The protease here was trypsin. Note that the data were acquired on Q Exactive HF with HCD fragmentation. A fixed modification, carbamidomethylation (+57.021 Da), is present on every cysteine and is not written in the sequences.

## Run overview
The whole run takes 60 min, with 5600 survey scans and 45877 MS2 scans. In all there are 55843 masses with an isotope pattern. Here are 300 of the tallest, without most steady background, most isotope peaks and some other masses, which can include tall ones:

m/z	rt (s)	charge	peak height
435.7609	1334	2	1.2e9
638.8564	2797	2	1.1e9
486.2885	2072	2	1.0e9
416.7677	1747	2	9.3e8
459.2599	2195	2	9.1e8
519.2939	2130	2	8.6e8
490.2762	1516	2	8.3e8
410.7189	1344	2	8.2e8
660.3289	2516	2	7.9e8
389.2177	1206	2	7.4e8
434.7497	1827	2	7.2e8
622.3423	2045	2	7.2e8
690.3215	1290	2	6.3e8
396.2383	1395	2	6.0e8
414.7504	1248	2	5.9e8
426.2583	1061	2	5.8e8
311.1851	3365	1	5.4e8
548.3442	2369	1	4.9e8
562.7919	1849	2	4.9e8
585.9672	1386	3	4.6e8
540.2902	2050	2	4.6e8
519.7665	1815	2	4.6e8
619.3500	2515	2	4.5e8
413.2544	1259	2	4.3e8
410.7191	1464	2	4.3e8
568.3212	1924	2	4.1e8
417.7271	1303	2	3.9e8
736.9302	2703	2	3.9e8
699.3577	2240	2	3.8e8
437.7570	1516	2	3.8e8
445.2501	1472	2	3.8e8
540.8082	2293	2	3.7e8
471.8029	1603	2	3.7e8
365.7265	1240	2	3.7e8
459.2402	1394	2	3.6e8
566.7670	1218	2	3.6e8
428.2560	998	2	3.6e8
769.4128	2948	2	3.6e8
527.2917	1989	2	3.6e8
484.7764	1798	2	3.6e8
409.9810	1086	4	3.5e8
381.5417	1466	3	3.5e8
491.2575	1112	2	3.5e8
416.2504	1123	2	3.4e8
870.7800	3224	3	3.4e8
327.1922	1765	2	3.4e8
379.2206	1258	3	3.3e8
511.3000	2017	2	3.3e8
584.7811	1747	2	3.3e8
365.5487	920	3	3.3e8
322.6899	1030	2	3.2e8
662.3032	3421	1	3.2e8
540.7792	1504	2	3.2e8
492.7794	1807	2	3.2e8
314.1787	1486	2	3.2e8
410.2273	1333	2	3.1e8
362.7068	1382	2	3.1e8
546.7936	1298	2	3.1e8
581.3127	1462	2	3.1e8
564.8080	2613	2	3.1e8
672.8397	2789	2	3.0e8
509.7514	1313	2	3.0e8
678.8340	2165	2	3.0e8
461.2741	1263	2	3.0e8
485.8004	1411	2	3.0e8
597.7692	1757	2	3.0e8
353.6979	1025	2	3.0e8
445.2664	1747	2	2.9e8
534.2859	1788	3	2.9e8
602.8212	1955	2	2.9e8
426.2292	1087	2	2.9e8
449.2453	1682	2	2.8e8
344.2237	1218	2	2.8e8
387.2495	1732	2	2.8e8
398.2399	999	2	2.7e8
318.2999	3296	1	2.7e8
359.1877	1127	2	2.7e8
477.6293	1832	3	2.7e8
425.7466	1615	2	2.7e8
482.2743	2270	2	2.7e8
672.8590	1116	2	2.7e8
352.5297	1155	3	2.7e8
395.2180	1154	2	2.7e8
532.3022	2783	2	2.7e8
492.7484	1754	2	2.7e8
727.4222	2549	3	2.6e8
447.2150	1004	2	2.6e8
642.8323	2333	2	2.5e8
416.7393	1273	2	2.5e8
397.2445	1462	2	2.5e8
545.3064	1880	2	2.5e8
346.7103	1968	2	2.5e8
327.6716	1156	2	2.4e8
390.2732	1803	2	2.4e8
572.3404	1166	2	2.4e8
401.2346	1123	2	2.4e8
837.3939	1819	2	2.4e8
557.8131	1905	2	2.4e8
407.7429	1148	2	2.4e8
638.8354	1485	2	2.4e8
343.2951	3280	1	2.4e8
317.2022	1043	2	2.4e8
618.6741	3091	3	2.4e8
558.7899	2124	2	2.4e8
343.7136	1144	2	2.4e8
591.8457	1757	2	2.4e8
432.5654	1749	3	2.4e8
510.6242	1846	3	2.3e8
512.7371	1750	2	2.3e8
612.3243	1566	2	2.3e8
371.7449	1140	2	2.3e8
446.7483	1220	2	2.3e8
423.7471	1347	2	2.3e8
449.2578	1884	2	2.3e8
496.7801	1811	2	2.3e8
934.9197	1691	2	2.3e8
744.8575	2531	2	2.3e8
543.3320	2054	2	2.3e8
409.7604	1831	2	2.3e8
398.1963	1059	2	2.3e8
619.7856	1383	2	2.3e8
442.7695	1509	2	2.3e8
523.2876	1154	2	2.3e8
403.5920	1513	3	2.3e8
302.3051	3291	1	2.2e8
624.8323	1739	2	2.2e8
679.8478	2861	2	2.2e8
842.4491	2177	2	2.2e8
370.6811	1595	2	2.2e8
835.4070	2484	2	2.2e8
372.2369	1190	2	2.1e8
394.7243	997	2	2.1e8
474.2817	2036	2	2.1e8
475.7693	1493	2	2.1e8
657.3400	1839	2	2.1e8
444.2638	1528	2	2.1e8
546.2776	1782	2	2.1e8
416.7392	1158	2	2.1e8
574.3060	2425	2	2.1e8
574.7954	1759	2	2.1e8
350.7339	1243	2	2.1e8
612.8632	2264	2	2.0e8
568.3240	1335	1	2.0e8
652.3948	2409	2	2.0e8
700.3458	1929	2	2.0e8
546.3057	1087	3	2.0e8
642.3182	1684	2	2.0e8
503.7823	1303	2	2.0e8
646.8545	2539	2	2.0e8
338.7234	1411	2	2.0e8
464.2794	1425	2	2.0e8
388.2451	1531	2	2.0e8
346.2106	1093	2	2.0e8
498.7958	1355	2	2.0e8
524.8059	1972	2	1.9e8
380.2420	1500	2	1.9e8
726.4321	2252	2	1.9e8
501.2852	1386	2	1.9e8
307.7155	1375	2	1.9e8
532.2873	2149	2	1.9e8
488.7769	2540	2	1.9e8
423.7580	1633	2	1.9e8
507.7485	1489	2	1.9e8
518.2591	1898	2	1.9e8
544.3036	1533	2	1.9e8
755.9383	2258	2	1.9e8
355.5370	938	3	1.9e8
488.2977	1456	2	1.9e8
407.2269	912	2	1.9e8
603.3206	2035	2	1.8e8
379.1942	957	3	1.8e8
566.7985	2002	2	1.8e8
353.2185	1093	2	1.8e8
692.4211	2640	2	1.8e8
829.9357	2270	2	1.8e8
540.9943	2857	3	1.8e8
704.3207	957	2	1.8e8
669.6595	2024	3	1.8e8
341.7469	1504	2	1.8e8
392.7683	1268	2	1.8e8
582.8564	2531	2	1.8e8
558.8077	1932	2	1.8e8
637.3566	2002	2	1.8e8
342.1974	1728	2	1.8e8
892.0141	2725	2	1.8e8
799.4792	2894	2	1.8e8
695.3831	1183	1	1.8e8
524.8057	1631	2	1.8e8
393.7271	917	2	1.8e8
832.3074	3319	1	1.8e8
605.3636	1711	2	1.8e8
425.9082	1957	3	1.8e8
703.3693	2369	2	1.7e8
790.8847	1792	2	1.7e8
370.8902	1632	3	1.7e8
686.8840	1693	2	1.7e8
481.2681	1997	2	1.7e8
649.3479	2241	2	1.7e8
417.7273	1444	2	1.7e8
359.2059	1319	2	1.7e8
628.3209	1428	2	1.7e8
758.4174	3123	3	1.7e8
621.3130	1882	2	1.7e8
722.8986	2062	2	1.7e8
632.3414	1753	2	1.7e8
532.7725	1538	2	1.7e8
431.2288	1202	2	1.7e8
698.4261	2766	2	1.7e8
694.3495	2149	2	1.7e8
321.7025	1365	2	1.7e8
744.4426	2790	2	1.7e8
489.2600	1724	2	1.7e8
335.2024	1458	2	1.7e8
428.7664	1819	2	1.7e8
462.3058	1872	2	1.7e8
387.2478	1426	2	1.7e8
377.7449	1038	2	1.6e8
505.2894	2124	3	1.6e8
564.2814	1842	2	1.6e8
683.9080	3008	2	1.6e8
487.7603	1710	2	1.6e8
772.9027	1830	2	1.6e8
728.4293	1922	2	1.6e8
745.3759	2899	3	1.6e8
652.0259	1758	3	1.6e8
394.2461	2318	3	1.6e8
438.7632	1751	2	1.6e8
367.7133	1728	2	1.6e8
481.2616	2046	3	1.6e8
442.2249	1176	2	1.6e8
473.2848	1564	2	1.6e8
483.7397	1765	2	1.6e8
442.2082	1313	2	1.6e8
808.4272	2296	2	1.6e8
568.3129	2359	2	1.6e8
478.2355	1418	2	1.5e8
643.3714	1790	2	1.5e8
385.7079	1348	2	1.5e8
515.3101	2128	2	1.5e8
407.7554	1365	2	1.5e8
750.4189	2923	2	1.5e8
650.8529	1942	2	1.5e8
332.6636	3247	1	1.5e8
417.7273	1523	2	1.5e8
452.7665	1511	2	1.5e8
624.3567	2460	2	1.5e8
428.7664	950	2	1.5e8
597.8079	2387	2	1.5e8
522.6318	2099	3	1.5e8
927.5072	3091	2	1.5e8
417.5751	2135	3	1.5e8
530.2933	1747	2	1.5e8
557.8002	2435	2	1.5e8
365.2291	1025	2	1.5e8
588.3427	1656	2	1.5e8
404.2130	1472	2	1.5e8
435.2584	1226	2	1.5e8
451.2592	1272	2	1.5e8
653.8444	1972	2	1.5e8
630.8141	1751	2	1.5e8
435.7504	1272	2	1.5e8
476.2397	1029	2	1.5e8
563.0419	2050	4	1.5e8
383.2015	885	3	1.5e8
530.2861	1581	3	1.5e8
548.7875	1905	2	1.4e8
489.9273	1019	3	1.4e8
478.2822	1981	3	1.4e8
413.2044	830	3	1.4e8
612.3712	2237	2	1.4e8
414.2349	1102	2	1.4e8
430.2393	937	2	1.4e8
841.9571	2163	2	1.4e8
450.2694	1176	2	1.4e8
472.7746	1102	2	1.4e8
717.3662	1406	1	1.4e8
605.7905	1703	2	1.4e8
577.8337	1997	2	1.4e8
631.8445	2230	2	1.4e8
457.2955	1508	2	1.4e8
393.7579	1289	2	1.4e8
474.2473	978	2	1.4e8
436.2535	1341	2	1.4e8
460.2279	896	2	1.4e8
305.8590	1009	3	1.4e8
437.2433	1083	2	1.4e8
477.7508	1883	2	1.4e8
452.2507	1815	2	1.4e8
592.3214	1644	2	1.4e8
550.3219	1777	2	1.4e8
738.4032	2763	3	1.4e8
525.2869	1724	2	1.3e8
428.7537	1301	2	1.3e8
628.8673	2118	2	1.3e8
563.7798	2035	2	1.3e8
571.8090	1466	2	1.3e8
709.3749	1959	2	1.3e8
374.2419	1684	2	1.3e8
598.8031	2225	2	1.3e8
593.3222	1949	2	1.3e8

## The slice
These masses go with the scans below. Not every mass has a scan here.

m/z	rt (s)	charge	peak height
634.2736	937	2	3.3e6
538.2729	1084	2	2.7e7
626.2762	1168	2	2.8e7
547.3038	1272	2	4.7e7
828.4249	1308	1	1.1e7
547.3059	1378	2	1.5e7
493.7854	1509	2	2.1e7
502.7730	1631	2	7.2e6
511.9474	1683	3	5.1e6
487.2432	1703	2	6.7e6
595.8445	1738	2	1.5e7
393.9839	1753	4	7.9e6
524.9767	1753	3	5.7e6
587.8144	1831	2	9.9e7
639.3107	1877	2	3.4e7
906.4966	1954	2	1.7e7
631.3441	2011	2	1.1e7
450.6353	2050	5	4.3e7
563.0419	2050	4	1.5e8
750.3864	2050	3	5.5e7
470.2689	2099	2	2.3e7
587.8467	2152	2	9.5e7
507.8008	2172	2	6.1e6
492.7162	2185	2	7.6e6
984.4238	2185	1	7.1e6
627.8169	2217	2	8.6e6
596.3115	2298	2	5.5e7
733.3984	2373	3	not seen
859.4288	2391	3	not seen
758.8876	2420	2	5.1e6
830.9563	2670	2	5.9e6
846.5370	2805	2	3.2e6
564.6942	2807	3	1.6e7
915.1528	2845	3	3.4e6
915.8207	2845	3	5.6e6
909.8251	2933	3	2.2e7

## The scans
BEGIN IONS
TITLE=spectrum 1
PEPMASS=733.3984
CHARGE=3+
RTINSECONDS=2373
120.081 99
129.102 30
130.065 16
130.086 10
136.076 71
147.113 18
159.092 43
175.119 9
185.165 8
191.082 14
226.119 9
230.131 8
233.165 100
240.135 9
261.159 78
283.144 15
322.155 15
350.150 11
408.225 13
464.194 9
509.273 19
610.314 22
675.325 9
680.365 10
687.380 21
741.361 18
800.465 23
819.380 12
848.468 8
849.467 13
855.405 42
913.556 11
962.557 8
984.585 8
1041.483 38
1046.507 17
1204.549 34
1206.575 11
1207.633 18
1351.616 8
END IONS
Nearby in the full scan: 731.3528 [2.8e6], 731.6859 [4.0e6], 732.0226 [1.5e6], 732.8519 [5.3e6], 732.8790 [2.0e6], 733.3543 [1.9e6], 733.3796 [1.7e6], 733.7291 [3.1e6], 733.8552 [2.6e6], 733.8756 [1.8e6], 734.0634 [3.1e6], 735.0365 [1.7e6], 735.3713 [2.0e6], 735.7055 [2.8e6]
Fragment matches: 120.081 (Imm-F) | 129.102 (y1-H2O) | 130.086 (y1-NH3) | 136.076 (Imm-Y) | 147.113 (y1) | 226.119 (int GPA) | 240.135 (int PAA) | 675.325 (b6) | 687.380 (y6) | 800.465 (y7) | 819.380 (b8) | 913.556 (y8) | 984.585 (y9) | 1046.507 (b11)
Ranking: {"HGGFYLGSIGGPAAILAQNNIK": "90%"}

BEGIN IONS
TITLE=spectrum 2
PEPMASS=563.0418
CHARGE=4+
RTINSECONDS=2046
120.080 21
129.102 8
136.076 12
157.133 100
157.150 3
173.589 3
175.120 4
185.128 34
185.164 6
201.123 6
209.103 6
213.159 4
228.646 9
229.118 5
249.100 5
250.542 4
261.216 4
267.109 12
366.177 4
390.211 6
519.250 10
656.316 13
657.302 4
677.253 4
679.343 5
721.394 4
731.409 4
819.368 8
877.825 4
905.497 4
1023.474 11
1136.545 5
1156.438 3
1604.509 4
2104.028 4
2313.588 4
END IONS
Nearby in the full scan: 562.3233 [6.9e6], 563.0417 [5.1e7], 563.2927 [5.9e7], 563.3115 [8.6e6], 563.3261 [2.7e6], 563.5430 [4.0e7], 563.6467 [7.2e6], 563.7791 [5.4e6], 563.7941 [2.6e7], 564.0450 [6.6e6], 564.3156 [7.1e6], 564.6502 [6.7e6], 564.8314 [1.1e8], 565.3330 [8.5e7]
Fragment matches: 120.080 (Imm-F) | 136.076 (Imm-Y) | 157.133 (a2) | 175.120 (y1) | 185.128 (b2) | 185.164 (int IV-CO) | 201.123 (int VE-CO) | 209.103 (int HA) | 213.159 (int IV) | 229.118 (int VE) | 249.100 (int EH-H2O) | 267.109 (int EH) | 366.177 (int VEH) | 390.211 (y3) | 519.250 (y4) | 656.316 (y5) | 679.343 (b6) | 819.368 (y6) | 905.497 (b8) | 1023.474 (y8) | 1136.545 (y9)
Ranking: {"AIVEHEILHALGFYHEQSR": "99%"}

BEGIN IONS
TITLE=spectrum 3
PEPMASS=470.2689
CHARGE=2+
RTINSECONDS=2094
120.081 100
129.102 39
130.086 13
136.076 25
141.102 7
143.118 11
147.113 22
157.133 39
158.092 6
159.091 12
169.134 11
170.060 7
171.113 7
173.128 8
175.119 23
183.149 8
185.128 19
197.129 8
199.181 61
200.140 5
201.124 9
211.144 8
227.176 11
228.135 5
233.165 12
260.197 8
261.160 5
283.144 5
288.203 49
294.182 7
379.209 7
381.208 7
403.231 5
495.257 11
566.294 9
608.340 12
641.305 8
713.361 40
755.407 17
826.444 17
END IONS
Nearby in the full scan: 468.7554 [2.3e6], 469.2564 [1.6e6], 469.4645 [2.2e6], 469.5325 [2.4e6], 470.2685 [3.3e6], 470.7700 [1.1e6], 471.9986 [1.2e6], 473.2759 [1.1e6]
Fragment matches: 120.081 (Imm-F) | 129.102 (y1-H2O) | 130.086 (y1-NH3) | 147.113 (y1) | 157.133 (a2) | 185.128 (b2) | 294.182 (y2) | 381.208 (y3) | 495.257 (y4) | 608.340 (y5) | 755.407 (y6) | 826.444 (y7)
Ranking: {"LAFLNSFK": "99%"}

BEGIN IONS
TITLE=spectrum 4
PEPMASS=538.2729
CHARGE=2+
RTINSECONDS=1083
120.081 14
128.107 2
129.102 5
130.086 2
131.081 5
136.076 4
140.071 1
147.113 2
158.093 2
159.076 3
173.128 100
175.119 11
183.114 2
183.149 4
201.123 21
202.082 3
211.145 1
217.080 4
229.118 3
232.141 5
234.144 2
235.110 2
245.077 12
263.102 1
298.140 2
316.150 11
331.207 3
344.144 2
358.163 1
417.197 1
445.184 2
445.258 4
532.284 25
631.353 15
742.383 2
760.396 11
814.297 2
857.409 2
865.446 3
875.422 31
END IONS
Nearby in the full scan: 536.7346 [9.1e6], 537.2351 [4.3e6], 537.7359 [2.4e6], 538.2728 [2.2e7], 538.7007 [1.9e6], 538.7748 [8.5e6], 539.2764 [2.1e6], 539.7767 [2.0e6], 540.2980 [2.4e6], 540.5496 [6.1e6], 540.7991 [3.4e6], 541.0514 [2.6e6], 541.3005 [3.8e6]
Fragment matches: 158.093 (y1-NH3) | 173.128 (a2) | 175.119 (y1) | 183.114 (b2-H2O) | 201.123 (b2) | 202.082 (int SN) | 229.118 (int LD) | 232.141 (y2) | 245.077 (int DE) | 298.140 (b3-H2O) | 316.150 (b3) | 331.207 (y3) | 344.144 (int DEV) | 358.163 (int LDE) | 532.284 (y5) | 631.353 (y6) | 742.383 (y7-H2O) | 760.396 (y7) | 857.409 (y8-H2O) | 875.422 (y8)
Ranking: {"SLDEVSNVGR": "99%"}

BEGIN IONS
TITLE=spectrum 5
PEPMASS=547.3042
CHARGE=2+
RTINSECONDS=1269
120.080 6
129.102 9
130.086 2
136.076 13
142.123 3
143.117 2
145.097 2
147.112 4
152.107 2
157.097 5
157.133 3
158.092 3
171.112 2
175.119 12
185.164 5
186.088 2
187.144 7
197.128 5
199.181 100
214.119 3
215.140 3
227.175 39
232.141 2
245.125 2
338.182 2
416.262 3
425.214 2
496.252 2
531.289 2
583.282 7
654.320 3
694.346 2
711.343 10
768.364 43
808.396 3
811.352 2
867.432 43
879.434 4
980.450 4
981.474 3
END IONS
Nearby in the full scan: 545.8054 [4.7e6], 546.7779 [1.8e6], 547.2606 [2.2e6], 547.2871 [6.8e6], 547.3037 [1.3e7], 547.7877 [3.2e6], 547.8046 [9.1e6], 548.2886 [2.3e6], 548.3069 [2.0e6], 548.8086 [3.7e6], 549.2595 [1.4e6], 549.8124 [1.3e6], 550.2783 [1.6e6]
Fragment matches: 129.102 (int VG-CO) | 136.076 (Imm-Y) | 157.097 (int VG) | 158.092 (y1-NH3) | 175.119 (y1) | 186.088 (int GGA) | 199.181 (a2) | 214.119 (int VGG) | 227.175 (b2) | 245.125 (y2-NH3) | 425.214 (y3) | 496.252 (y4) | 583.282 (y5) | 654.320 (y6) | 711.343 (y7) | 768.364 (y8) | 867.432 (y9)
Ranking: {"LIVGGASAYSR": "99%"}

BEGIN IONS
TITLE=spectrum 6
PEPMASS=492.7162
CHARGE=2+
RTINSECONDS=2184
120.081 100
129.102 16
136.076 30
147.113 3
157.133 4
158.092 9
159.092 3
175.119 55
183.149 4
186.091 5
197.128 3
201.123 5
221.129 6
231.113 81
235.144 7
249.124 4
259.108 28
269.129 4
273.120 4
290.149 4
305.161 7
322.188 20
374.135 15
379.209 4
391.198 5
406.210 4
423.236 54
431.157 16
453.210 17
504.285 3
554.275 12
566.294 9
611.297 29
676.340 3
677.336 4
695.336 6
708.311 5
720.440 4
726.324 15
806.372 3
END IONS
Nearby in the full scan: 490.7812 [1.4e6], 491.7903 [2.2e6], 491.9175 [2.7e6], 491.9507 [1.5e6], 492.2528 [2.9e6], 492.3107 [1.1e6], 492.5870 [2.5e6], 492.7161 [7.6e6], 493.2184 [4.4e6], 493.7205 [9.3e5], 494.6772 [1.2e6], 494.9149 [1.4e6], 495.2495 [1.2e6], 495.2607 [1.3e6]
Fragment matches: 120.081 (Imm-F) | 158.092 (y1-NH3) | 175.119 (y1) | 221.129 (int TF-CO) | 231.113 (a2) | 249.124 (int TF) | 259.108 (b2) | 269.129 (y4-NH3^2) | 305.161 (y2-NH3) | 322.188 (y2) | 374.135 (b3) | 406.210 (y3-NH3) | 423.236 (y3) | 431.157 (b4) | 554.275 (y4) | 611.297 (y5) | 708.311 (y6-H2O) | 726.324 (y6)
Ranking: {"(pyro)-QFDGMTFR": "99%"}

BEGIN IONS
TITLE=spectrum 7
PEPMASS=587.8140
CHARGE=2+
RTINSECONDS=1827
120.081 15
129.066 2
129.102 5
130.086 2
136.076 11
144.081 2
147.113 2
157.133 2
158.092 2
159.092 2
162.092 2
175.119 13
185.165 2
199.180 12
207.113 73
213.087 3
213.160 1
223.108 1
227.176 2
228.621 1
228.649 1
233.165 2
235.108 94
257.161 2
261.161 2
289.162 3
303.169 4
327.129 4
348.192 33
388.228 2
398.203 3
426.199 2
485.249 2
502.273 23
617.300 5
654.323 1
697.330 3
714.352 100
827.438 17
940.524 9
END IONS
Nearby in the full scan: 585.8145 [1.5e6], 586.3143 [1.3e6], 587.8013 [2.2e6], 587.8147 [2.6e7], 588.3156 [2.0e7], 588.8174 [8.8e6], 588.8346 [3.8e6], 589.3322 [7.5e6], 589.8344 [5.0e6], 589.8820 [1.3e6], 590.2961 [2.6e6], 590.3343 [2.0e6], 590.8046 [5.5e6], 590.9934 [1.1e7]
Fragment matches: 120.081 (Imm-F) | 158.092 (y1-NH3) | 175.119 (y1) | 199.180 (int II-CO) | 207.113 (a2) | 213.087 (int PD) | 227.176 (int II) | 233.165 (int FI-CO) | 235.108 (b2) | 261.161 (int FI) | 289.162 (y3) | 327.129 (int PDN) | 348.192 (b3) | 388.228 (y4) | 426.199 (int PDNV) | 485.249 (y5-NH3) | 502.273 (y5) | 617.300 (y6) | 697.330 (y7-NH3) | 714.352 (y7) | 827.438 (y8) | 940.524 (y9)
Ranking: {"SFIIPDNVGGR": "99%"}

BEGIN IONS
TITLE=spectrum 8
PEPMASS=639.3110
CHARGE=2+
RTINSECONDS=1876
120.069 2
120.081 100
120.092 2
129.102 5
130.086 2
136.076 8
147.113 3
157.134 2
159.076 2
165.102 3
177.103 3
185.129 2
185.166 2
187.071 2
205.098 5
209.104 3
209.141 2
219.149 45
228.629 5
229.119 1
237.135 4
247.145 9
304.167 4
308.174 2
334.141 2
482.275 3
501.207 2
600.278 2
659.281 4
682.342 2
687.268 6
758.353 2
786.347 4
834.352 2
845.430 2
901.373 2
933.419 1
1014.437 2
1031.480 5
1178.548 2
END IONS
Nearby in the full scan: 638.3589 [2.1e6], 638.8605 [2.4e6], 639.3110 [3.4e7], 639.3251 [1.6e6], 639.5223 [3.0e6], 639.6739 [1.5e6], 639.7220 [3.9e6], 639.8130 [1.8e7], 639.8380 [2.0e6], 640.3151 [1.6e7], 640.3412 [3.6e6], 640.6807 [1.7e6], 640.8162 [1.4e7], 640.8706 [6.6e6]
Fragment matches: 120.081 (Imm-F) | 136.076 (Imm-Y) | 159.076 (int GE-CO) | 177.103 (int FG-CO) | 187.071 (int GE) | 205.098 (int FG) | 209.104 (int AH) | 209.141 (int HV-CO) | 219.149 (a2) | 229.119 (y2-NH3) | 237.135 (int HV) | 247.145 (b2) | 304.167 (b3) | 308.174 (int AHV) | 334.141 (int FGE) | 482.275 (y4) | 682.342 (y6) | 845.430 (y7) | 933.419 (b8) | 1031.480 (y9) | 1178.548 (y10)
Ranking: {"VFGEYEAHVNL": "99%"}

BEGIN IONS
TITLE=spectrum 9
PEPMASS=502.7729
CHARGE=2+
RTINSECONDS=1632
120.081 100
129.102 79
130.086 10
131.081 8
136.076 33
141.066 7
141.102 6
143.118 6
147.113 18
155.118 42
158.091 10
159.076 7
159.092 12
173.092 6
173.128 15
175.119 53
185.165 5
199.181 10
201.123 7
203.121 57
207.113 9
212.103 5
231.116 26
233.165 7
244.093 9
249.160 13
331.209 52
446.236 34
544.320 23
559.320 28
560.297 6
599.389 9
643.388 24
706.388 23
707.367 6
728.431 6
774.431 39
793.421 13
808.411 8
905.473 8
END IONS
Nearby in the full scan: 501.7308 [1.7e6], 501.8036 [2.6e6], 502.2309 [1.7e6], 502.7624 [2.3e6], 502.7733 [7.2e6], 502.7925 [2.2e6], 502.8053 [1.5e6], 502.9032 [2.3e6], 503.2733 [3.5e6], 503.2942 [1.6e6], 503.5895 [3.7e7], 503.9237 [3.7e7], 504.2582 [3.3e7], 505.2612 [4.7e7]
Fragment matches: 158.091 (y1-NH3) | 175.119 (y1) | 203.121 (a2) | 231.116 (b2) | 544.320 (y5) | 643.388 (y6) | 774.431 (y7) | 905.473 (y8)
Ranking: {"VMMVANLAR": "99%"}

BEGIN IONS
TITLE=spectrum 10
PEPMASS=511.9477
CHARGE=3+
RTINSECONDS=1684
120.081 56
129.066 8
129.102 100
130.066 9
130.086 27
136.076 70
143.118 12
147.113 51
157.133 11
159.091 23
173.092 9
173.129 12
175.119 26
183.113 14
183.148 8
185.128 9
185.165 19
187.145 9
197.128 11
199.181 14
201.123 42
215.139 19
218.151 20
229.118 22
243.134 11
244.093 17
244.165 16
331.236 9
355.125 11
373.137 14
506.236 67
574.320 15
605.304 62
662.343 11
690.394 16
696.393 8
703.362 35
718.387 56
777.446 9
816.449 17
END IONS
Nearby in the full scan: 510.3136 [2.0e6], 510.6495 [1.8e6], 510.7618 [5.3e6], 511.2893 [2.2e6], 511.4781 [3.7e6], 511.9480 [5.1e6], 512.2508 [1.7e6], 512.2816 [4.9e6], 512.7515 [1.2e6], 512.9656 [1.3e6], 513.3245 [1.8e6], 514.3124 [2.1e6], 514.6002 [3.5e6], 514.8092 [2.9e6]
Fragment matches: 129.102 (y1-H2O) | 130.086 (y1-NH3) | 136.076 (Imm-Y) | 147.113 (y1) | 157.133 (int LA-CO) | 185.128 (int LA) | 201.123 (y2-NH3) | 215.139 (int IE-CO) | 218.151 (y2) | 243.134 (int IE) | 244.093 (int DQ) | 331.236 (y3) | 355.125 (int EDQ-H2O) | 373.137 (int EDQ) | 506.236 (b4) | 574.320 (y5) | 605.304 (b5) | 690.394 (a6) | 703.362 (y6) | 718.387 (b6) | 816.449 (y7)
Ranking: {"YRADVLIEDQLAK": "50%", "YRADVLIEDQIAK": "50%"}
These differ only by I and L, which have the same mass.

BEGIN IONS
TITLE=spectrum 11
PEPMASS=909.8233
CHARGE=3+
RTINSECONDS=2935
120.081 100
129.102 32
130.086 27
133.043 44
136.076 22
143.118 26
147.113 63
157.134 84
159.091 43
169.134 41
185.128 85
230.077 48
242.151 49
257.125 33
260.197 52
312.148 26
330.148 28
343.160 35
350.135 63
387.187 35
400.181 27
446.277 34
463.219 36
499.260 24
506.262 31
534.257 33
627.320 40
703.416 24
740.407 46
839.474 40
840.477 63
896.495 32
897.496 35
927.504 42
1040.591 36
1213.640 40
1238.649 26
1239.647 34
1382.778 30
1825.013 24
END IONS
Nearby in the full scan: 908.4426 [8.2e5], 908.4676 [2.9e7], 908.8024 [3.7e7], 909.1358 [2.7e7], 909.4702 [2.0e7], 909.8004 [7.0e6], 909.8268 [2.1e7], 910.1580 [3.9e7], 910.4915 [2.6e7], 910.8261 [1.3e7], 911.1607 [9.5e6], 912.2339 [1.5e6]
Fragment matches: 120.081 (Imm-F) | 129.102 (y1-H2O) | 130.086 (y1-NH3) | 147.113 (y1) | 157.134 (a2) | 159.091 (Imm-W) | 185.128 (b2) | 242.151 (int LQ) | 257.125 (int QQ) | 260.197 (y2) | 330.148 (int PMT) | 350.135 (int SDF) | 387.187 (b4) | 446.277 (y3) | 463.219 (int SDFL) | 506.262 (a5) | 534.257 (b5) | 703.416 (y6) | 840.477 (y7) | 927.504 (y8) | 1040.591 (y9) | 1382.778 (y12) | 1825.013 (y16)
Ranking: {"LASDFLQQPMTLTQLLSHGSIWLK": "99%"}
Likely co-fragmented peptide: RNDIQIVGINDLCPVDYLAYMLK (3+), giving 499.260 (b4) | 627.320 (b5) | 740.407 (b6) | 839.474 (b7) | 896.495 (b8) | 1238.649 (b11)

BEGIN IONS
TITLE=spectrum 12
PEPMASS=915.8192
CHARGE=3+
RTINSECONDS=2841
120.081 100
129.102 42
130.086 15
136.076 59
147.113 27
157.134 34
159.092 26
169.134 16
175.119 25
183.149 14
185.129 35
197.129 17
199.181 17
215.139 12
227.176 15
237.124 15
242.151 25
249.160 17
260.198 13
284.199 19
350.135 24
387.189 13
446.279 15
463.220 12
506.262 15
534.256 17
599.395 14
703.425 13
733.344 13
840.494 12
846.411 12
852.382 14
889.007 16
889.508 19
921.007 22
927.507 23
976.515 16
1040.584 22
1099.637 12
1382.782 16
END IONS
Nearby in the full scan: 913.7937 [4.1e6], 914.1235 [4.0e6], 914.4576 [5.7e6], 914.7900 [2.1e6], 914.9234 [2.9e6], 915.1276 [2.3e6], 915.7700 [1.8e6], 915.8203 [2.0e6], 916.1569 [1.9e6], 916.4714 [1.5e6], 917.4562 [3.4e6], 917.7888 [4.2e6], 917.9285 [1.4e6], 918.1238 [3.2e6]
Fragment matches: 120.081 (Imm-F) | 129.102 (y1-H2O) | 130.086 (y1-NH3) | 147.113 (y1) | 157.134 (a2) | 159.092 (Imm-W) | 185.129 (b2) | 197.129 (int TL-H2O) | 199.181 (int LL-CO) | 215.139 (int TL) | 227.176 (int LL) | 242.151 (int LQ) | 260.198 (y2) | 350.135 (int SDF) | 387.189 (b4) | 446.279 (y3) | 463.220 (int SDFL) | 506.262 (a5) | 534.256 (b5) | 889.007 (y16-CH4SO^2) | 889.508 (y16-CH4SO^2+i) | 921.007 (y16^2) | 927.507 (y8) | 976.515 (y17-NH3^2) | 1040.584 (y9) | 1382.782 (y12)
Ranking: {"LASDFLQQPM(ox)TLTQLLSHGSIWLK isolated at M+2": "60%", "LASDFLQQ(deam)PM(ox)TLTQLLSHGSIWLK isolated at M+1": "15%", "LASDFLQ(deam)QPM(ox)TLTQLLSHGSIWLK isolated at M+1": "15%"}
Deamidation and a 13C precursor both add about 1 Da.

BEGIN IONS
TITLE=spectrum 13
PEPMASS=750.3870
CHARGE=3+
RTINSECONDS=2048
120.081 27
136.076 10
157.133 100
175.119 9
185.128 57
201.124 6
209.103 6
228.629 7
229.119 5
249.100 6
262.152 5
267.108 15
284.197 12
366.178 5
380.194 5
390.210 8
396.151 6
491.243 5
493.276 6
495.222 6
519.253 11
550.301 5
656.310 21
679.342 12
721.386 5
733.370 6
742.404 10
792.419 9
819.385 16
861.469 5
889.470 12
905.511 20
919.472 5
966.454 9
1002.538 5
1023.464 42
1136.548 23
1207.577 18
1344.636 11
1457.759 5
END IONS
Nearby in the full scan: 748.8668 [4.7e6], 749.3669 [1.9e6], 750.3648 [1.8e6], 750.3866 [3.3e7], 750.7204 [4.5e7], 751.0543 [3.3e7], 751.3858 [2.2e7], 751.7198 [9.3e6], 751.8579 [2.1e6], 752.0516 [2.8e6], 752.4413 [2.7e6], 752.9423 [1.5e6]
Same neutral mass as scan 2, in a different charge state and at about the same time. Recurring here: that scan's b8, y1, y3, y4, y5, y6, y8 and y9.
Fragment matches: 120.081 (Imm-F) | 136.076 (Imm-Y) | 157.133 (a2) | 175.119 (y1) | 185.128 (b2) | 201.124 (int VE-CO) | 209.103 (int HA) | 229.119 (int VE) | 249.100 (int EH-H2O) | 262.152 (y2) | 267.108 (int EH) | 284.197 (b3) | 366.178 (int VEH) | 380.194 (int HEI) | 390.210 (y3) | 396.151 (int EHE) | 493.276 (int HEIL) | 495.222 (int VEHE) | 519.253 (y4) | 550.301 (b5) | 656.310 (y5) | 679.342 (b6) | 792.419 (b7) | 819.385 (y6) | 905.511 (b8) | 966.454 (y7) | 1023.464 (y8) | 1136.548 (y9) | 1207.577 (y10) | 1344.636 (y11)
Ranking: {"AIVEHEILHALGFYHEQSR": "99%"}

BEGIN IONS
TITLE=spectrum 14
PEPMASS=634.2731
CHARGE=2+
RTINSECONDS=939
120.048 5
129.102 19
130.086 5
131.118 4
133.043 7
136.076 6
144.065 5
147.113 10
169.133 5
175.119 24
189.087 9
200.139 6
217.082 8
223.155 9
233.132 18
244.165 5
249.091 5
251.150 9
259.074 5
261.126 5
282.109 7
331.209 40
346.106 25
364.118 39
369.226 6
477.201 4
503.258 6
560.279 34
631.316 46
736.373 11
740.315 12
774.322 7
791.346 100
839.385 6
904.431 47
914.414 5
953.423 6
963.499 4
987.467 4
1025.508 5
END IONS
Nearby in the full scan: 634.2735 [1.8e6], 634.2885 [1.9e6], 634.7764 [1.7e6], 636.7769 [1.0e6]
Fragment matches: 133.043 (Imm-C(cam)) | 175.119 (y1) | 189.087 (a2) | 217.082 (b2) | 233.132 (int M(ox)I-CO) | 249.091 (int TM(ox)) | 261.126 (int M(ox)I) | 331.209 (y3) | 346.106 (b3-H2O) | 364.118 (b3) | 477.201 (b4) | 503.258 (y5) | 560.279 (y6) | 631.316 (y7) | 774.322 (y8-NH3) | 791.346 (y8) | 904.431 (y9) | 987.467 (y10-CH4SO)
Ranking: {"DTM(ox)ICAGGDGVR": "99%"}

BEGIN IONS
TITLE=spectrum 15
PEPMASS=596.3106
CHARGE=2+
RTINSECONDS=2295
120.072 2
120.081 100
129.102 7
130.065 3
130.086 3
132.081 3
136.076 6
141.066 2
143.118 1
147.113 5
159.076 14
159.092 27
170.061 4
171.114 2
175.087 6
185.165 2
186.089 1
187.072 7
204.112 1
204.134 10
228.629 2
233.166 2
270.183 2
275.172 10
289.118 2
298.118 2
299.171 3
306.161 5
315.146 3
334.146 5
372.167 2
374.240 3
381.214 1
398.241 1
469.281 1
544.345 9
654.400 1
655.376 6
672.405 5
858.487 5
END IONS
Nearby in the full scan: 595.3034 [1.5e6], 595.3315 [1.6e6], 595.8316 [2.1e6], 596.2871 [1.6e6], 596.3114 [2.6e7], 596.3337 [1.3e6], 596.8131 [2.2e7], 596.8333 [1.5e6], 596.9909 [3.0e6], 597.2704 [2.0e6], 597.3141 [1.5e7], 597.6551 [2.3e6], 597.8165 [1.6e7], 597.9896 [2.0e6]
Fragment matches: 120.081 (Imm-F) | 129.102 (y1-H2O) | 130.086 (y1-NH3) | 143.118 (int GL-CO) | 147.113 (y1) | 159.076 (a2) | 159.092 (Imm-W) | 171.114 (int GL) | 186.089 (int QG) | 187.072 (b2) | 204.134 (y2) | 270.183 (int GLV) | 275.172 (y3) | 299.171 (int QGL) | 315.146 (int WQ) | 372.167 (int WQG) | 374.240 (y4) | 398.241 (int QGLV) | 544.345 (y6) | 655.376 (y7-NH3) | 672.405 (y7) | 858.487 (y8)
Ranking: {"DAFWQGLVAGK": "99%"}

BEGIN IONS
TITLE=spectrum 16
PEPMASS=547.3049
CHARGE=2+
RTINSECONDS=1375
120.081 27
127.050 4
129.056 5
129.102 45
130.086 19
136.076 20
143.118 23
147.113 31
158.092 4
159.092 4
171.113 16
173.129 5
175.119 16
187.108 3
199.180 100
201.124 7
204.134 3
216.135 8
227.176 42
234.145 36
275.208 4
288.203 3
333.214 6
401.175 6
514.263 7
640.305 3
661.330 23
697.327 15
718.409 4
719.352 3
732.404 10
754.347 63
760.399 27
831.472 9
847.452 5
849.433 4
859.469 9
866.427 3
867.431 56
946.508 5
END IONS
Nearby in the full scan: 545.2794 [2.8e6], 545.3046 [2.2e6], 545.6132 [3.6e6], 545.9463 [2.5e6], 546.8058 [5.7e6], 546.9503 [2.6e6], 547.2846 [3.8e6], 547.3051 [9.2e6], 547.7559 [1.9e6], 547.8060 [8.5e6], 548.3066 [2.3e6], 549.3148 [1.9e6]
Fragment matches: 120.081 (Imm-F) | 129.102 (y1-H2O) | 130.086 (y1-NH3) | 147.113 (y1) | 216.135 (y2-H2O) | 234.145 (y2) | 333.214 (y3) | 401.175 (b3) | 514.263 (b4) | 661.330 (b5) | 732.404 (a6) | 760.399 (b6) | 831.472 (a7) | 859.469 (b7) | 946.508 (b8)
Ranking: {"REDLFVVSK isolated at M+1": "85%"}

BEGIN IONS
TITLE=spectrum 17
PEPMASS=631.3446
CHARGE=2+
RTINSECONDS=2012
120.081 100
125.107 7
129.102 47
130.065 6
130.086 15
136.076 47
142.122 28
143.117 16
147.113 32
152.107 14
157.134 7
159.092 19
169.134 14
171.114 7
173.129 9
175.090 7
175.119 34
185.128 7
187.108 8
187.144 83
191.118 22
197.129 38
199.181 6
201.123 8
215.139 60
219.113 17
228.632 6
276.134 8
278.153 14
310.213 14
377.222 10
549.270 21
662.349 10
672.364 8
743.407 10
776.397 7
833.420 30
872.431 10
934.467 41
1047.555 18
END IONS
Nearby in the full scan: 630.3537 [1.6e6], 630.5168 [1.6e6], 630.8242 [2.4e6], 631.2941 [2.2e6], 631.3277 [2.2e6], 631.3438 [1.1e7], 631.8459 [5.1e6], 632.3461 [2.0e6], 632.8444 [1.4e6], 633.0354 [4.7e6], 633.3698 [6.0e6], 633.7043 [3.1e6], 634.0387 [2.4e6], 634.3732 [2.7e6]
Fragment matches: 129.102 (y1-H2O) | 130.086 (y1-NH3) | 143.117 (int LG-CO) | 147.113 (y1) | 171.114 (int LG) | 187.144 (a2) | 197.129 (b2-H2O) | 215.139 (b2) | 278.153 (y2) | 310.213 (b3-H2O) | 377.222 (y3) | 549.270 (y5) | 662.349 (y6) | 776.397 (y7) | 833.420 (y8) | 934.467 (y9) | 1047.555 (y10)
Ranking: {"LTLTGNLGDVMK": "99%"}

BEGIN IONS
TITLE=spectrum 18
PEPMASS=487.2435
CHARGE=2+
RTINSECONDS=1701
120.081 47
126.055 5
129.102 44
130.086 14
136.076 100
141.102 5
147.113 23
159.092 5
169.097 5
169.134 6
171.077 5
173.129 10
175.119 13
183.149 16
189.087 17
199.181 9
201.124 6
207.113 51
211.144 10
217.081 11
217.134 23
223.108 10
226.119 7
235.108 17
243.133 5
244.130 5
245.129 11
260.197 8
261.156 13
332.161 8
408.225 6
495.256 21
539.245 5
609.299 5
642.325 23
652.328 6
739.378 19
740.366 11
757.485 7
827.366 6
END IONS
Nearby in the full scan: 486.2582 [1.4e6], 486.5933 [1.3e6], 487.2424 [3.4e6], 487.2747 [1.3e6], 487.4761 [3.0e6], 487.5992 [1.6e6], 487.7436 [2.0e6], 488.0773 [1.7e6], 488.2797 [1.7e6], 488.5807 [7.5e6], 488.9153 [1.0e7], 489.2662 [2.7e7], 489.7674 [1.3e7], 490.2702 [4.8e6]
Fragment matches: 120.081 (Imm-F) | 129.102 (y1-H2O) | 130.086 (y1-NH3) | 136.076 (Imm-Y) | 141.102 (int AP-CO) | 147.113 (y1) | 169.097 (int AP) | 207.113 (a2) | 217.134 (int PF-CO) | 235.108 (b2) | 244.130 (y2-NH3) | 245.129 (int PF) | 261.156 (y2) | 332.161 (b3) | 408.225 (y3) | 495.256 (y4) | 642.325 (y5) | 739.378 (y6) | 827.366 (b7)
Ranking: {"YAPFSFNK": "99%"}

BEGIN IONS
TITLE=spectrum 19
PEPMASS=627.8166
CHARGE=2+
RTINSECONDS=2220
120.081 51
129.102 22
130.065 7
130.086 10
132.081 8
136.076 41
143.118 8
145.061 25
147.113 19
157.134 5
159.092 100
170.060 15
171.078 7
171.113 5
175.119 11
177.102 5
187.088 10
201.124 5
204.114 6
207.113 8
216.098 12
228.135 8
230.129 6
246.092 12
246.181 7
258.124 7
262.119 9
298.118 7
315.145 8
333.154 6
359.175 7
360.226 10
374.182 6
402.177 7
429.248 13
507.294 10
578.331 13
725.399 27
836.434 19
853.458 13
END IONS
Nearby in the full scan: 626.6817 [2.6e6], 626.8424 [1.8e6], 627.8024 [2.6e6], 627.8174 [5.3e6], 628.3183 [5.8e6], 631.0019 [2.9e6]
Fragment matches: 120.081 (Imm-F) | 129.102 (y1-H2O) | 130.086 (y1-NH3) | 145.061 (b2) | 147.113 (y1) | 159.092 (Imm-W) | 216.098 (b3) | 230.129 (int AW-CO) | 246.181 (y2) | 258.124 (int AW) | 262.119 (int FN) | 315.145 (int WQ) | 333.154 (int AFN) | 360.226 (y3) | 374.182 (a4) | 402.177 (b4) | 507.294 (y4) | 578.331 (y5) | 725.399 (y6) | 836.434 (y7-NH3) | 853.458 (y7)
Ranking: {"SGAWQFAFNVK": "99%"}

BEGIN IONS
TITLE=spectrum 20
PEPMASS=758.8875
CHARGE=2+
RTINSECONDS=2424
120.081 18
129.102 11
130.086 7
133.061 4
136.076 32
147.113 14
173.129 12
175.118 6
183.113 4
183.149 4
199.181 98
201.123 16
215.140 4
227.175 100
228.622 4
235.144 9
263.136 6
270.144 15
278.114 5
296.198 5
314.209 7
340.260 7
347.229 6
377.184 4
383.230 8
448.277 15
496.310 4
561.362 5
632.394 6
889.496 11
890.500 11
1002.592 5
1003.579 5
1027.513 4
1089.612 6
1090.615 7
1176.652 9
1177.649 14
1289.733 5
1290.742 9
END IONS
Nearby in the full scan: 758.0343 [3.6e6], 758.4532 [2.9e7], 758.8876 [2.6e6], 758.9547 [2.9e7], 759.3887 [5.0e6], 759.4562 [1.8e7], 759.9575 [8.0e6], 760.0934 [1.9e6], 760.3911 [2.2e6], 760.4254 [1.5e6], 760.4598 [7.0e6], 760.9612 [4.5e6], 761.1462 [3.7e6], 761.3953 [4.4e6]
Fragment matches: 120.081 (Imm-F) | 129.102 (y1-H2O) | 130.086 (y1-NH3) | 136.076 (Imm-Y) | 147.113 (y1) | 235.144 (a2) | 263.136 (b2) | 377.184 (b3) | 1027.513 (y9)
Ranking: {"VYNLGFFEDVSVK": "90%"}
Likely co-fragmented peptide: ILLSSLEGAAITSIK (2+), giving 227.175 (b2) | 340.260 (b3) | 347.229 (y3) | 448.277 (y4) | 561.362 (y5) | 632.394 (y6) | 889.496 (y9) | 1089.612 (y11) | 1176.652 (y12) | 1289.733 (y13)

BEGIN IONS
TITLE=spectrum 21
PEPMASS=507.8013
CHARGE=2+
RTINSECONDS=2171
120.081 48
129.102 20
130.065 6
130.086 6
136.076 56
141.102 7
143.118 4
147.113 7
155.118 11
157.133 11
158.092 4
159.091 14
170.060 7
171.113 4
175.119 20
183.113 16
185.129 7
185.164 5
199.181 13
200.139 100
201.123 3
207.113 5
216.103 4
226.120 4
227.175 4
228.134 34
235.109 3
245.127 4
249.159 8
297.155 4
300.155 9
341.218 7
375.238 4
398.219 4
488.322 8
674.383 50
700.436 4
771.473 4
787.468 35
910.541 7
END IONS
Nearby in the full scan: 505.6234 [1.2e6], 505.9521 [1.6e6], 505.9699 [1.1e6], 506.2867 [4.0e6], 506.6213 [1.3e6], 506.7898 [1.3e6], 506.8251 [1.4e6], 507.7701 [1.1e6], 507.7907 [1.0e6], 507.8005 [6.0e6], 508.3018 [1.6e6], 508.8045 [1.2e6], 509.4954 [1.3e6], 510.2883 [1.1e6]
Fragment matches: 157.133 (int LA-CO) | 158.092 (y1-NH3) | 175.119 (y1) | 183.113 (int LS-H2O) | 185.129 (int LA) | 200.139 (a2) | 201.123 (int LS) | 228.134 (b2) | 300.155 (int DLA) | 341.218 (b3) | 674.383 (y6) | 787.468 (y7)
Ranking: {"QVLSDLAIR": "90%"}

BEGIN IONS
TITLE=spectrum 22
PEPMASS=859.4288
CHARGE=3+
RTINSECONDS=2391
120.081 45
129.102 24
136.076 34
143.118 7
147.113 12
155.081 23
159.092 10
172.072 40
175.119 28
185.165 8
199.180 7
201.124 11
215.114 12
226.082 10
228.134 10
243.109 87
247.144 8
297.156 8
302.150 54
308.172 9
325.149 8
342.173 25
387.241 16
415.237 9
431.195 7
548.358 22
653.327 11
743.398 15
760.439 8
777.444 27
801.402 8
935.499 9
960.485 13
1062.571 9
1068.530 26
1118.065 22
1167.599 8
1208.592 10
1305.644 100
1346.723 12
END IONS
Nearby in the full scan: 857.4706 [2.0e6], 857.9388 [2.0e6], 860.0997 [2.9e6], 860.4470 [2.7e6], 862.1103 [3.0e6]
Fragment matches: 120.081 (Imm-F) | 136.076 (Imm-Y) | 172.072 (b2) | 175.119 (y1) | 215.114 (a3) | 226.082 (b3-NH3) | 228.134 (int GAV) | 243.109 (b3) | 325.149 (b4-NH3) | 342.173 (b4) | 548.358 (y4) | 743.398 (y12^2) | 760.439 (y6) | 960.485 (y16^2) | 1068.530 (y18^2) | 1118.065 (y19^2) | 1167.599 (y20^2)
Ranking: {"NGAVVSEGVYDSVYYGRPDLLFR": "90%"}

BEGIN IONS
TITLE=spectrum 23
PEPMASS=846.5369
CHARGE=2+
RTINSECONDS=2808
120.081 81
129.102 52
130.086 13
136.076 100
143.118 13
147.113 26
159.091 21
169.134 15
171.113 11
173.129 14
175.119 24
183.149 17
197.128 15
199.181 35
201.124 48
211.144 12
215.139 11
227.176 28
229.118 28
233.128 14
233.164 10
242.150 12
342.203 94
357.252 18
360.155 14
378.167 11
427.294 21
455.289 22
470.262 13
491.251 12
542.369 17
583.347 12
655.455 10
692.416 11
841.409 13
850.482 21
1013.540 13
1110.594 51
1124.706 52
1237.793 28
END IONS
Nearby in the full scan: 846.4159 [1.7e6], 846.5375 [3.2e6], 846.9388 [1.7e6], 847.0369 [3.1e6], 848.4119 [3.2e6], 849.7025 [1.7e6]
Fragment matches: 129.102 (y1-H2O) | 130.086 (y1-NH3) | 147.113 (y1) | 199.181 (a2) | 227.176 (b2) | 342.203 (b3) | 357.252 (y3) | 427.294 (a4) | 455.289 (b4) | 542.369 (y5) | 655.455 (y6) | 1124.706 (y11) | 1237.793 (y12)
Ranking: {"LLDIIGDLALIGKPIK": "99%"}

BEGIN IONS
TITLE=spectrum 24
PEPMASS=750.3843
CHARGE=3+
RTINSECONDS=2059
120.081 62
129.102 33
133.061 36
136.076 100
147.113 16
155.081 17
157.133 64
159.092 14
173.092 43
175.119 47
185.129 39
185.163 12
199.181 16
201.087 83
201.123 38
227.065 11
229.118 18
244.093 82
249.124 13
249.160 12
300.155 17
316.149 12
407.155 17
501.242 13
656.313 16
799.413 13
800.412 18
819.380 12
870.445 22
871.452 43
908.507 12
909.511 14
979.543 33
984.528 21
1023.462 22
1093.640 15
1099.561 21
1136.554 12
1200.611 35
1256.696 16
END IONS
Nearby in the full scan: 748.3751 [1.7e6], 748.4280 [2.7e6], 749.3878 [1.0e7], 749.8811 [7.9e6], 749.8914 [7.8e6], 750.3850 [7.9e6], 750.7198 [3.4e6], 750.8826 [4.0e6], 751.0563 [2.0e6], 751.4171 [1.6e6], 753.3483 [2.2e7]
Same neutral mass as scan 2, at another charge and at about the same time. The peaks in common include scan 2's b2, y1, y5, y6, y8 and y9.
Fragment matches: 120.081 (Imm-F) | 136.076 (Imm-Y) | 157.133 (a2) | 175.119 (y1) | 185.129 (b2) | 501.242 (y4-H2O) | 656.313 (y5) | 819.380 (y6) | 1023.462 (y8) | 1136.554 (y9)
Ranking: {"AIVEHEILHALGFYHEQSR": "90%"}

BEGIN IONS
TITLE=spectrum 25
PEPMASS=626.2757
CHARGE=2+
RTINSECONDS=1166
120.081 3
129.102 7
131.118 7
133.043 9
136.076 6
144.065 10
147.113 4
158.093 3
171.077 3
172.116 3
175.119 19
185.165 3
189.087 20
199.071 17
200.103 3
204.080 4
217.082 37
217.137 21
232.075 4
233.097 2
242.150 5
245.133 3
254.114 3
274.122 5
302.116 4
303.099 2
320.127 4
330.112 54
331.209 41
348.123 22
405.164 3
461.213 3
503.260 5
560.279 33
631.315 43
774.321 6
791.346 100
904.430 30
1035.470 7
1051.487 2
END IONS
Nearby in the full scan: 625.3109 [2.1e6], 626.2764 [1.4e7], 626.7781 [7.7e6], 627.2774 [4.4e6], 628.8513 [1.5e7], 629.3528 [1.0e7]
Compared with scan 14, this peptide measures about 15.99 Da lighter. The peaks in common include that scan's b2, y1, y3, y5, y6, y7, y8 and y9. Shifted by that mass: scan 14's b3 to 348.123.
Fragment matches: 133.043 (Imm-C(cam)) | 158.093 (y1-NH3) | 175.119 (y1) | 189.087 (a2) | 199.071 (b2-H2O) | 204.080 (int CA-CO) | 217.082 (b2) | 217.137 (int MI-CO) | 232.075 (int CA) | 233.097 (int TM) | 245.133 (int MI) | 274.122 (int IC) | 320.127 (a3) | 330.112 (b3-H2O) | 331.209 (y3) | 348.123 (b3) | 405.164 (int MIC) | 503.260 (y5) | 560.279 (y6) | 631.315 (y7) | 774.321 (y8-NH3) | 791.346 (y8) | 904.430 (y9) | 1035.470 (y10)
Ranking: {"DTMICAGGDGVR": "99%"}

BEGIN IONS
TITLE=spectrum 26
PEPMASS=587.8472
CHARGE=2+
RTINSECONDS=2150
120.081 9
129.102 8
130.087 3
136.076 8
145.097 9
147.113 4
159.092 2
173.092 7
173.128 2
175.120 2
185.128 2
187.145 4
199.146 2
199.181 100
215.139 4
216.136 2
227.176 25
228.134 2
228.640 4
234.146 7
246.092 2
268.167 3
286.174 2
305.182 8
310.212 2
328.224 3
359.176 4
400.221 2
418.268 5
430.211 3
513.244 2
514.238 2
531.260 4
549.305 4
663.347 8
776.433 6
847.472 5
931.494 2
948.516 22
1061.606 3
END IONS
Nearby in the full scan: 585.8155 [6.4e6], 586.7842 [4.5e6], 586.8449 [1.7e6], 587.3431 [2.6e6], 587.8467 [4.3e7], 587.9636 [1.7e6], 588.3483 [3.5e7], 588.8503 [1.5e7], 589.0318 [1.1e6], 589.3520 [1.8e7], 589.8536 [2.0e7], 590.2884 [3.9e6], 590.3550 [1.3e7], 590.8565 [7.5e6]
Fragment matches: 129.102 (y1-H2O) | 130.087 (y1-NH3) | 145.097 (int TA-CO) | 147.113 (y1) | 173.092 (int TA) | 185.128 (int AL) | 187.145 (int IT-CO) | 199.181 (a2) | 215.139 (int IT) | 216.136 (y2-H2O) | 227.176 (b2) | 228.134 (int LN) | 234.146 (y2) | 246.092 (int NM) | 268.167 (int ITA-H2O) | 286.174 (int ITA) | 305.182 (y3) | 310.212 (b3-H2O) | 328.224 (b3) | 359.176 (int LNM) | 400.221 (int TALN) | 418.268 (y4) | 430.211 (int ALNM) | 549.305 (y5) | 663.347 (y6) | 776.433 (y7) | 847.472 (y8) | 931.494 (y9-NH3) | 948.516 (y9) | 1061.606 (y10)
Ranking: {"IITALNMLASK": "99%"}

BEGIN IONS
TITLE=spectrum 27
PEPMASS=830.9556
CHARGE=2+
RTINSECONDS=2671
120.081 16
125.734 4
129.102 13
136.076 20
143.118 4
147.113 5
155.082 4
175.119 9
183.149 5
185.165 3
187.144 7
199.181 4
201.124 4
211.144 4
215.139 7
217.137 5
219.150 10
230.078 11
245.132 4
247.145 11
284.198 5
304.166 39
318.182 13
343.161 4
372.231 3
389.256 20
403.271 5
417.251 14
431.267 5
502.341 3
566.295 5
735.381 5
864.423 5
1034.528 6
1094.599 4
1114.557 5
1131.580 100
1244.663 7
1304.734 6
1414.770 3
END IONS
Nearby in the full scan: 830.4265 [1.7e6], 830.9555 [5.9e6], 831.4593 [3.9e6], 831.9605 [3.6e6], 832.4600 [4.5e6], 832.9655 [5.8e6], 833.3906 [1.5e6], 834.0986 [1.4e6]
Fragment matches: 120.081 (Imm-F) | 155.082 (int PG) | 175.119 (y1) | 183.149 (int IP-CO) | 211.144 (int IP) | 219.150 (a2) | 247.145 (b2) | 284.198 (int GLI) | 304.166 (b3) | 318.182 (int FGL) | 389.256 (a4) | 417.251 (b4) | 431.267 (int FGLI) | 566.295 (y10^2) | 735.381 (y6) | 864.423 (y7) | 1034.528 (y9) | 1094.599 (b11-NH3) | 1114.557 (y10-NH3) | 1131.580 (y10) | 1244.663 (y11) | 1414.770 (y13)
Ranking: {"VFGLIPGLENAEFVR": "99%"}

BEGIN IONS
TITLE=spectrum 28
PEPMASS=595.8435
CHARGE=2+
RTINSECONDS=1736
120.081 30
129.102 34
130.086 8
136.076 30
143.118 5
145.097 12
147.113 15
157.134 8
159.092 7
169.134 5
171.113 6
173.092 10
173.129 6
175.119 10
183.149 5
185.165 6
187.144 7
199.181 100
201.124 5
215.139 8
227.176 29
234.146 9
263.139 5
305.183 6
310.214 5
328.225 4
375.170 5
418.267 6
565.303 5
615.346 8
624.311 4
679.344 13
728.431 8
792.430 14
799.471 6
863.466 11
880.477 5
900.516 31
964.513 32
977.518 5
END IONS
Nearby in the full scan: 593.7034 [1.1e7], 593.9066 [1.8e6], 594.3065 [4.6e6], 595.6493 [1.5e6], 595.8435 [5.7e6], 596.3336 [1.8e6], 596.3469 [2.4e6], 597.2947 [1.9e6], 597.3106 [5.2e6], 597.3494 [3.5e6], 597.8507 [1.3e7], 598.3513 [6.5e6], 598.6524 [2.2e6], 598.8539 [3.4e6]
Compared with scan 26, the neutral mass is about 15.99 Da heavier. The peaks in common include scan 26's b2, b3, y1, y2, y3 and y4. Shifted by that mass: scan 26's y5 to 565.303, y6 to 679.344, y7 to 792.430, y8 to 863.466, y9 to 964.513.
Fragment matches: 129.102 (y1-H2O) | 130.086 (y1-NH3) | 145.097 (int TA-CO) | 147.113 (y1) | 173.092 (int TA) | 187.144 (int IT-CO) | 199.181 (a2) | 215.139 (int IT) | 227.176 (b2) | 234.146 (y2) | 305.183 (y3) | 310.214 (b3-H2O) | 328.225 (b3) | 375.170 (int LNM(ox)) | 418.267 (y4) | 565.303 (y5) | 615.346 (y6-CH4SO) | 679.344 (y6) | 728.431 (y7-CH4SO) | 792.430 (y7) | 799.471 (y8-CH4SO) | 863.466 (y8) | 900.516 (y9-CH4SO) | 964.513 (y9)
Ranking: {"IITALNM(ox)LASK": "99%"}

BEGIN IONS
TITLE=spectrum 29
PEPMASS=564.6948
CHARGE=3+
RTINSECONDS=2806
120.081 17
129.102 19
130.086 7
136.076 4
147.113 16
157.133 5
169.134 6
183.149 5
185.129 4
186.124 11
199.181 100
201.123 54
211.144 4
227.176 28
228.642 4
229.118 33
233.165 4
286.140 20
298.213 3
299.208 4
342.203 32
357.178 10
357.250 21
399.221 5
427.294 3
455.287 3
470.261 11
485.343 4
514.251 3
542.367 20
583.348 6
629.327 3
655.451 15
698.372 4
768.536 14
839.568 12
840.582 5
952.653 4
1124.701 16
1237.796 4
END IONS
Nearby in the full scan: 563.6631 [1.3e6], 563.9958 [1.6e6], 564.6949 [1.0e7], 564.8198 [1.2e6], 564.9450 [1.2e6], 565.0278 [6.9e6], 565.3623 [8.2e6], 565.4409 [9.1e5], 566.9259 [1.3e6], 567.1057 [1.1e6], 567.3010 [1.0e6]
The same neutral mass as scan 23, in a different charge state and at about the same time. Shared peaks include that scan's b3, b4, y1, y3, y5, y6, y11 and y12.
Fragment matches: 129.102 (y1-H2O) | 130.086 (y1-NH3) | 147.113 (y1) | 157.133 (int LA-CO) | 183.149 (int PI-CO) | 185.129 (int LA) | 186.124 (int GK) | 199.181 (a2) | 201.123 (int LD-CO) | 211.144 (int PI) | 227.176 (b2) | 229.118 (int LD) | 286.140 (int IGD) | 298.213 (int LAL) | 299.208 (int IGK) | 342.203 (b3) | 357.178 (int GDLA) | 357.250 (y3) | 399.221 (int DIIG) | 427.294 (a4) | 455.287 (b4) | 485.343 (y4) | 542.367 (y5) | 655.451 (y6) | 768.536 (y7) | 839.568 (y8) | 952.653 (y9) | 1124.701 (y11) | 1237.796 (y12)
Ranking: {"LLDIIGDLALIGKPIK": "99%"}

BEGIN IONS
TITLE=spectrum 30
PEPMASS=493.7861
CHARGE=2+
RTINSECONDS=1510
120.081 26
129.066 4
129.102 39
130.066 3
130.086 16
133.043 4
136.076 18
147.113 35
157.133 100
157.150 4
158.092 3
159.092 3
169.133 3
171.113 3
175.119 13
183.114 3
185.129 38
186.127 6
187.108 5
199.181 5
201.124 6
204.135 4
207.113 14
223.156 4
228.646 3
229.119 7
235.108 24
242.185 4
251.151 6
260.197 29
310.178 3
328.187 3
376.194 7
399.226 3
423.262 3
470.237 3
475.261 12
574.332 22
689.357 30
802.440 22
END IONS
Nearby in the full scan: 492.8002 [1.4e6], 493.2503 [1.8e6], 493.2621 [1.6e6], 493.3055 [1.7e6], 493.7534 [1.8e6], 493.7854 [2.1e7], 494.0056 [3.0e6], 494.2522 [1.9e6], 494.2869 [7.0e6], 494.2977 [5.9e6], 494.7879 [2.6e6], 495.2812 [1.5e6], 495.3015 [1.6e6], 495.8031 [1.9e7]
Fragment matches: 157.133 (a2) | 158.092 (y1-NH3) | 175.119 (y1) | 185.129 (b2) | 187.108 (int VS) | 201.124 (int ID-CO) | 229.119 (int ID) | 328.187 (int IDV) | 376.194 (y3) | 475.261 (y4) | 574.332 (y5) | 689.357 (y6) | 802.440 (y7)
Ranking: {"AIIDVVSNR": "95%"}

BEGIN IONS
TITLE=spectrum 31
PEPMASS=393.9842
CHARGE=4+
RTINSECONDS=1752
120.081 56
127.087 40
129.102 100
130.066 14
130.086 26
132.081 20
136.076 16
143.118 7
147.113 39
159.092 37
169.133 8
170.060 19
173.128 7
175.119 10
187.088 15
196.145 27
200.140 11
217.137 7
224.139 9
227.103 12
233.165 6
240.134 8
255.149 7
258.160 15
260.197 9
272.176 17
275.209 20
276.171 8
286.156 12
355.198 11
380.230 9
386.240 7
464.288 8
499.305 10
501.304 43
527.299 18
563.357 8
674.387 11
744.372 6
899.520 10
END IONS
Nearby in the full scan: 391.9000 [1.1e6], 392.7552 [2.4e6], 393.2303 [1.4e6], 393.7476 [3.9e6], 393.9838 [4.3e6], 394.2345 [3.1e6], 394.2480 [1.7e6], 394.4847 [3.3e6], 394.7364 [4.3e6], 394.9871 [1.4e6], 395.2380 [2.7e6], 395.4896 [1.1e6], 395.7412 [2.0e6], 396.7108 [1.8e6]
Fragment matches: 120.081 (Imm-F) | 129.102 (y1-H2O) | 130.086 (y1-NH3) | 147.113 (y1) | 159.092 (Imm-W) | 258.160 (a2) | 275.209 (y2) | 286.156 (b2) | 355.198 (int PEK) | 386.240 (y3-H2O) | 501.304 (y4) | 899.520 (y8)
Ranking: {"VWIFKGEVLPEKK": "90%"}

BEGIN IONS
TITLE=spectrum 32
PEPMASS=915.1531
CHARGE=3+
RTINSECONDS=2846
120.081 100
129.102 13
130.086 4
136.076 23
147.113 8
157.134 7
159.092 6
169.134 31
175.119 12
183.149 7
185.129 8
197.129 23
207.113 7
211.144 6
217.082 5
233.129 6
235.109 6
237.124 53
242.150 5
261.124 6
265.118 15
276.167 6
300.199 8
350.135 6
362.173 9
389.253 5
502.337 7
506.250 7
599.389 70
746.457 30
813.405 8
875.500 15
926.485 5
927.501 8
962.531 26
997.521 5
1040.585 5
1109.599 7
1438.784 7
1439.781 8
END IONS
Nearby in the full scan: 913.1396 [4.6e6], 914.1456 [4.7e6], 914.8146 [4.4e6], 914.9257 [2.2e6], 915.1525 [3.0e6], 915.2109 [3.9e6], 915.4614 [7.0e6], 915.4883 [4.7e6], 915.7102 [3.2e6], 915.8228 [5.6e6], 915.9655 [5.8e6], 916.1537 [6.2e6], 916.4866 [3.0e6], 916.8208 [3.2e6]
Against scan 11, the neutral mass is about 15.99 Da heavier. Shared peaks include that scan's b2, y1, y8 and y9.
Fragment matches: 120.081 (Imm-F) | 129.102 (y1-H2O) | 130.086 (y1-NH3) | 147.113 (y1) | 157.134 (a2) | 159.092 (Imm-W) | 185.129 (b2) | 350.135 (int SDF) | 362.173 (int M(ox)TL) | 927.501 (y8) | 1040.585 (y9)
Ranking: {"LASDFLQQPM(ox)TLTQLLSHGSIWLK": "60%"}

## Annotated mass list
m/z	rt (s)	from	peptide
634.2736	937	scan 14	DTM(ox)ICAGGDGVR
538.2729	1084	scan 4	SLDEVSNVGR
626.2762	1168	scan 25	DTMICAGGDGVR
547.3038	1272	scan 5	LIVGGASAYSR
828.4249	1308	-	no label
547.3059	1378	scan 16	REDLFVVSK isolated at M+1
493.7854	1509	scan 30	AIIDVVSNR
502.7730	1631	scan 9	VMMVANLAR
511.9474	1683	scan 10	YRADVLIEDQLAK (I or L uncertain)
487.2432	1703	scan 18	YAPFSFNK
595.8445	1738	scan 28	IITALNM(ox)LASK
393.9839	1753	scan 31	VWIFKGEVLPEKK
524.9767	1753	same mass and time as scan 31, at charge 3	VWIFKGEVLPEKK
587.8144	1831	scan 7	SFIIPDNVGGR
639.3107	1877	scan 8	VFGEYEAHVNL
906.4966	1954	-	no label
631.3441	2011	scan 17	LTLTGNLGDVMK
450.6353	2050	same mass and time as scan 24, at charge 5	AIVEHEILHALGFYHEQSR
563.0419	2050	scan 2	AIVEHEILHALGFYHEQSR
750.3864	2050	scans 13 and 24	AIVEHEILHALGFYHEQSR
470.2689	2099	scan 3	LAFLNSFK
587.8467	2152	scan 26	IITALNMLASK
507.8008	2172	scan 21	QVLSDLAIR
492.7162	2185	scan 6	(pyro)-QFDGMTFR
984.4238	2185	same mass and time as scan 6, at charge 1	(pyro)-QFDGMTFR
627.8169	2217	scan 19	SGAWQFAFNVK
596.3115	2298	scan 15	DAFWQGLVAGK
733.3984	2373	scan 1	HGGFYLGSIGGPAAILAQNNIK
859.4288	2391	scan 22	NGAVVSEGVYDSVYYGRPDLLFR
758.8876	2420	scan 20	VYNLGFFEDVSVK
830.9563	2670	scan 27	VFGLIPGLENAEFVR
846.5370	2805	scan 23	LLDIIGDLALIGKPIK
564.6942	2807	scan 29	LLDIIGDLALIGKPIK
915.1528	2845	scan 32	LASDFLQQPM(ox)TLTQLLSHGSIWLK (uncertain)
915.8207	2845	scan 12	LASDFLQQPM(ox)TLTQLLSHGSIWLK isolated at M+2 (uncertain)
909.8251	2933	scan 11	LASDFLQQPMTLTQLLSHGSIWLK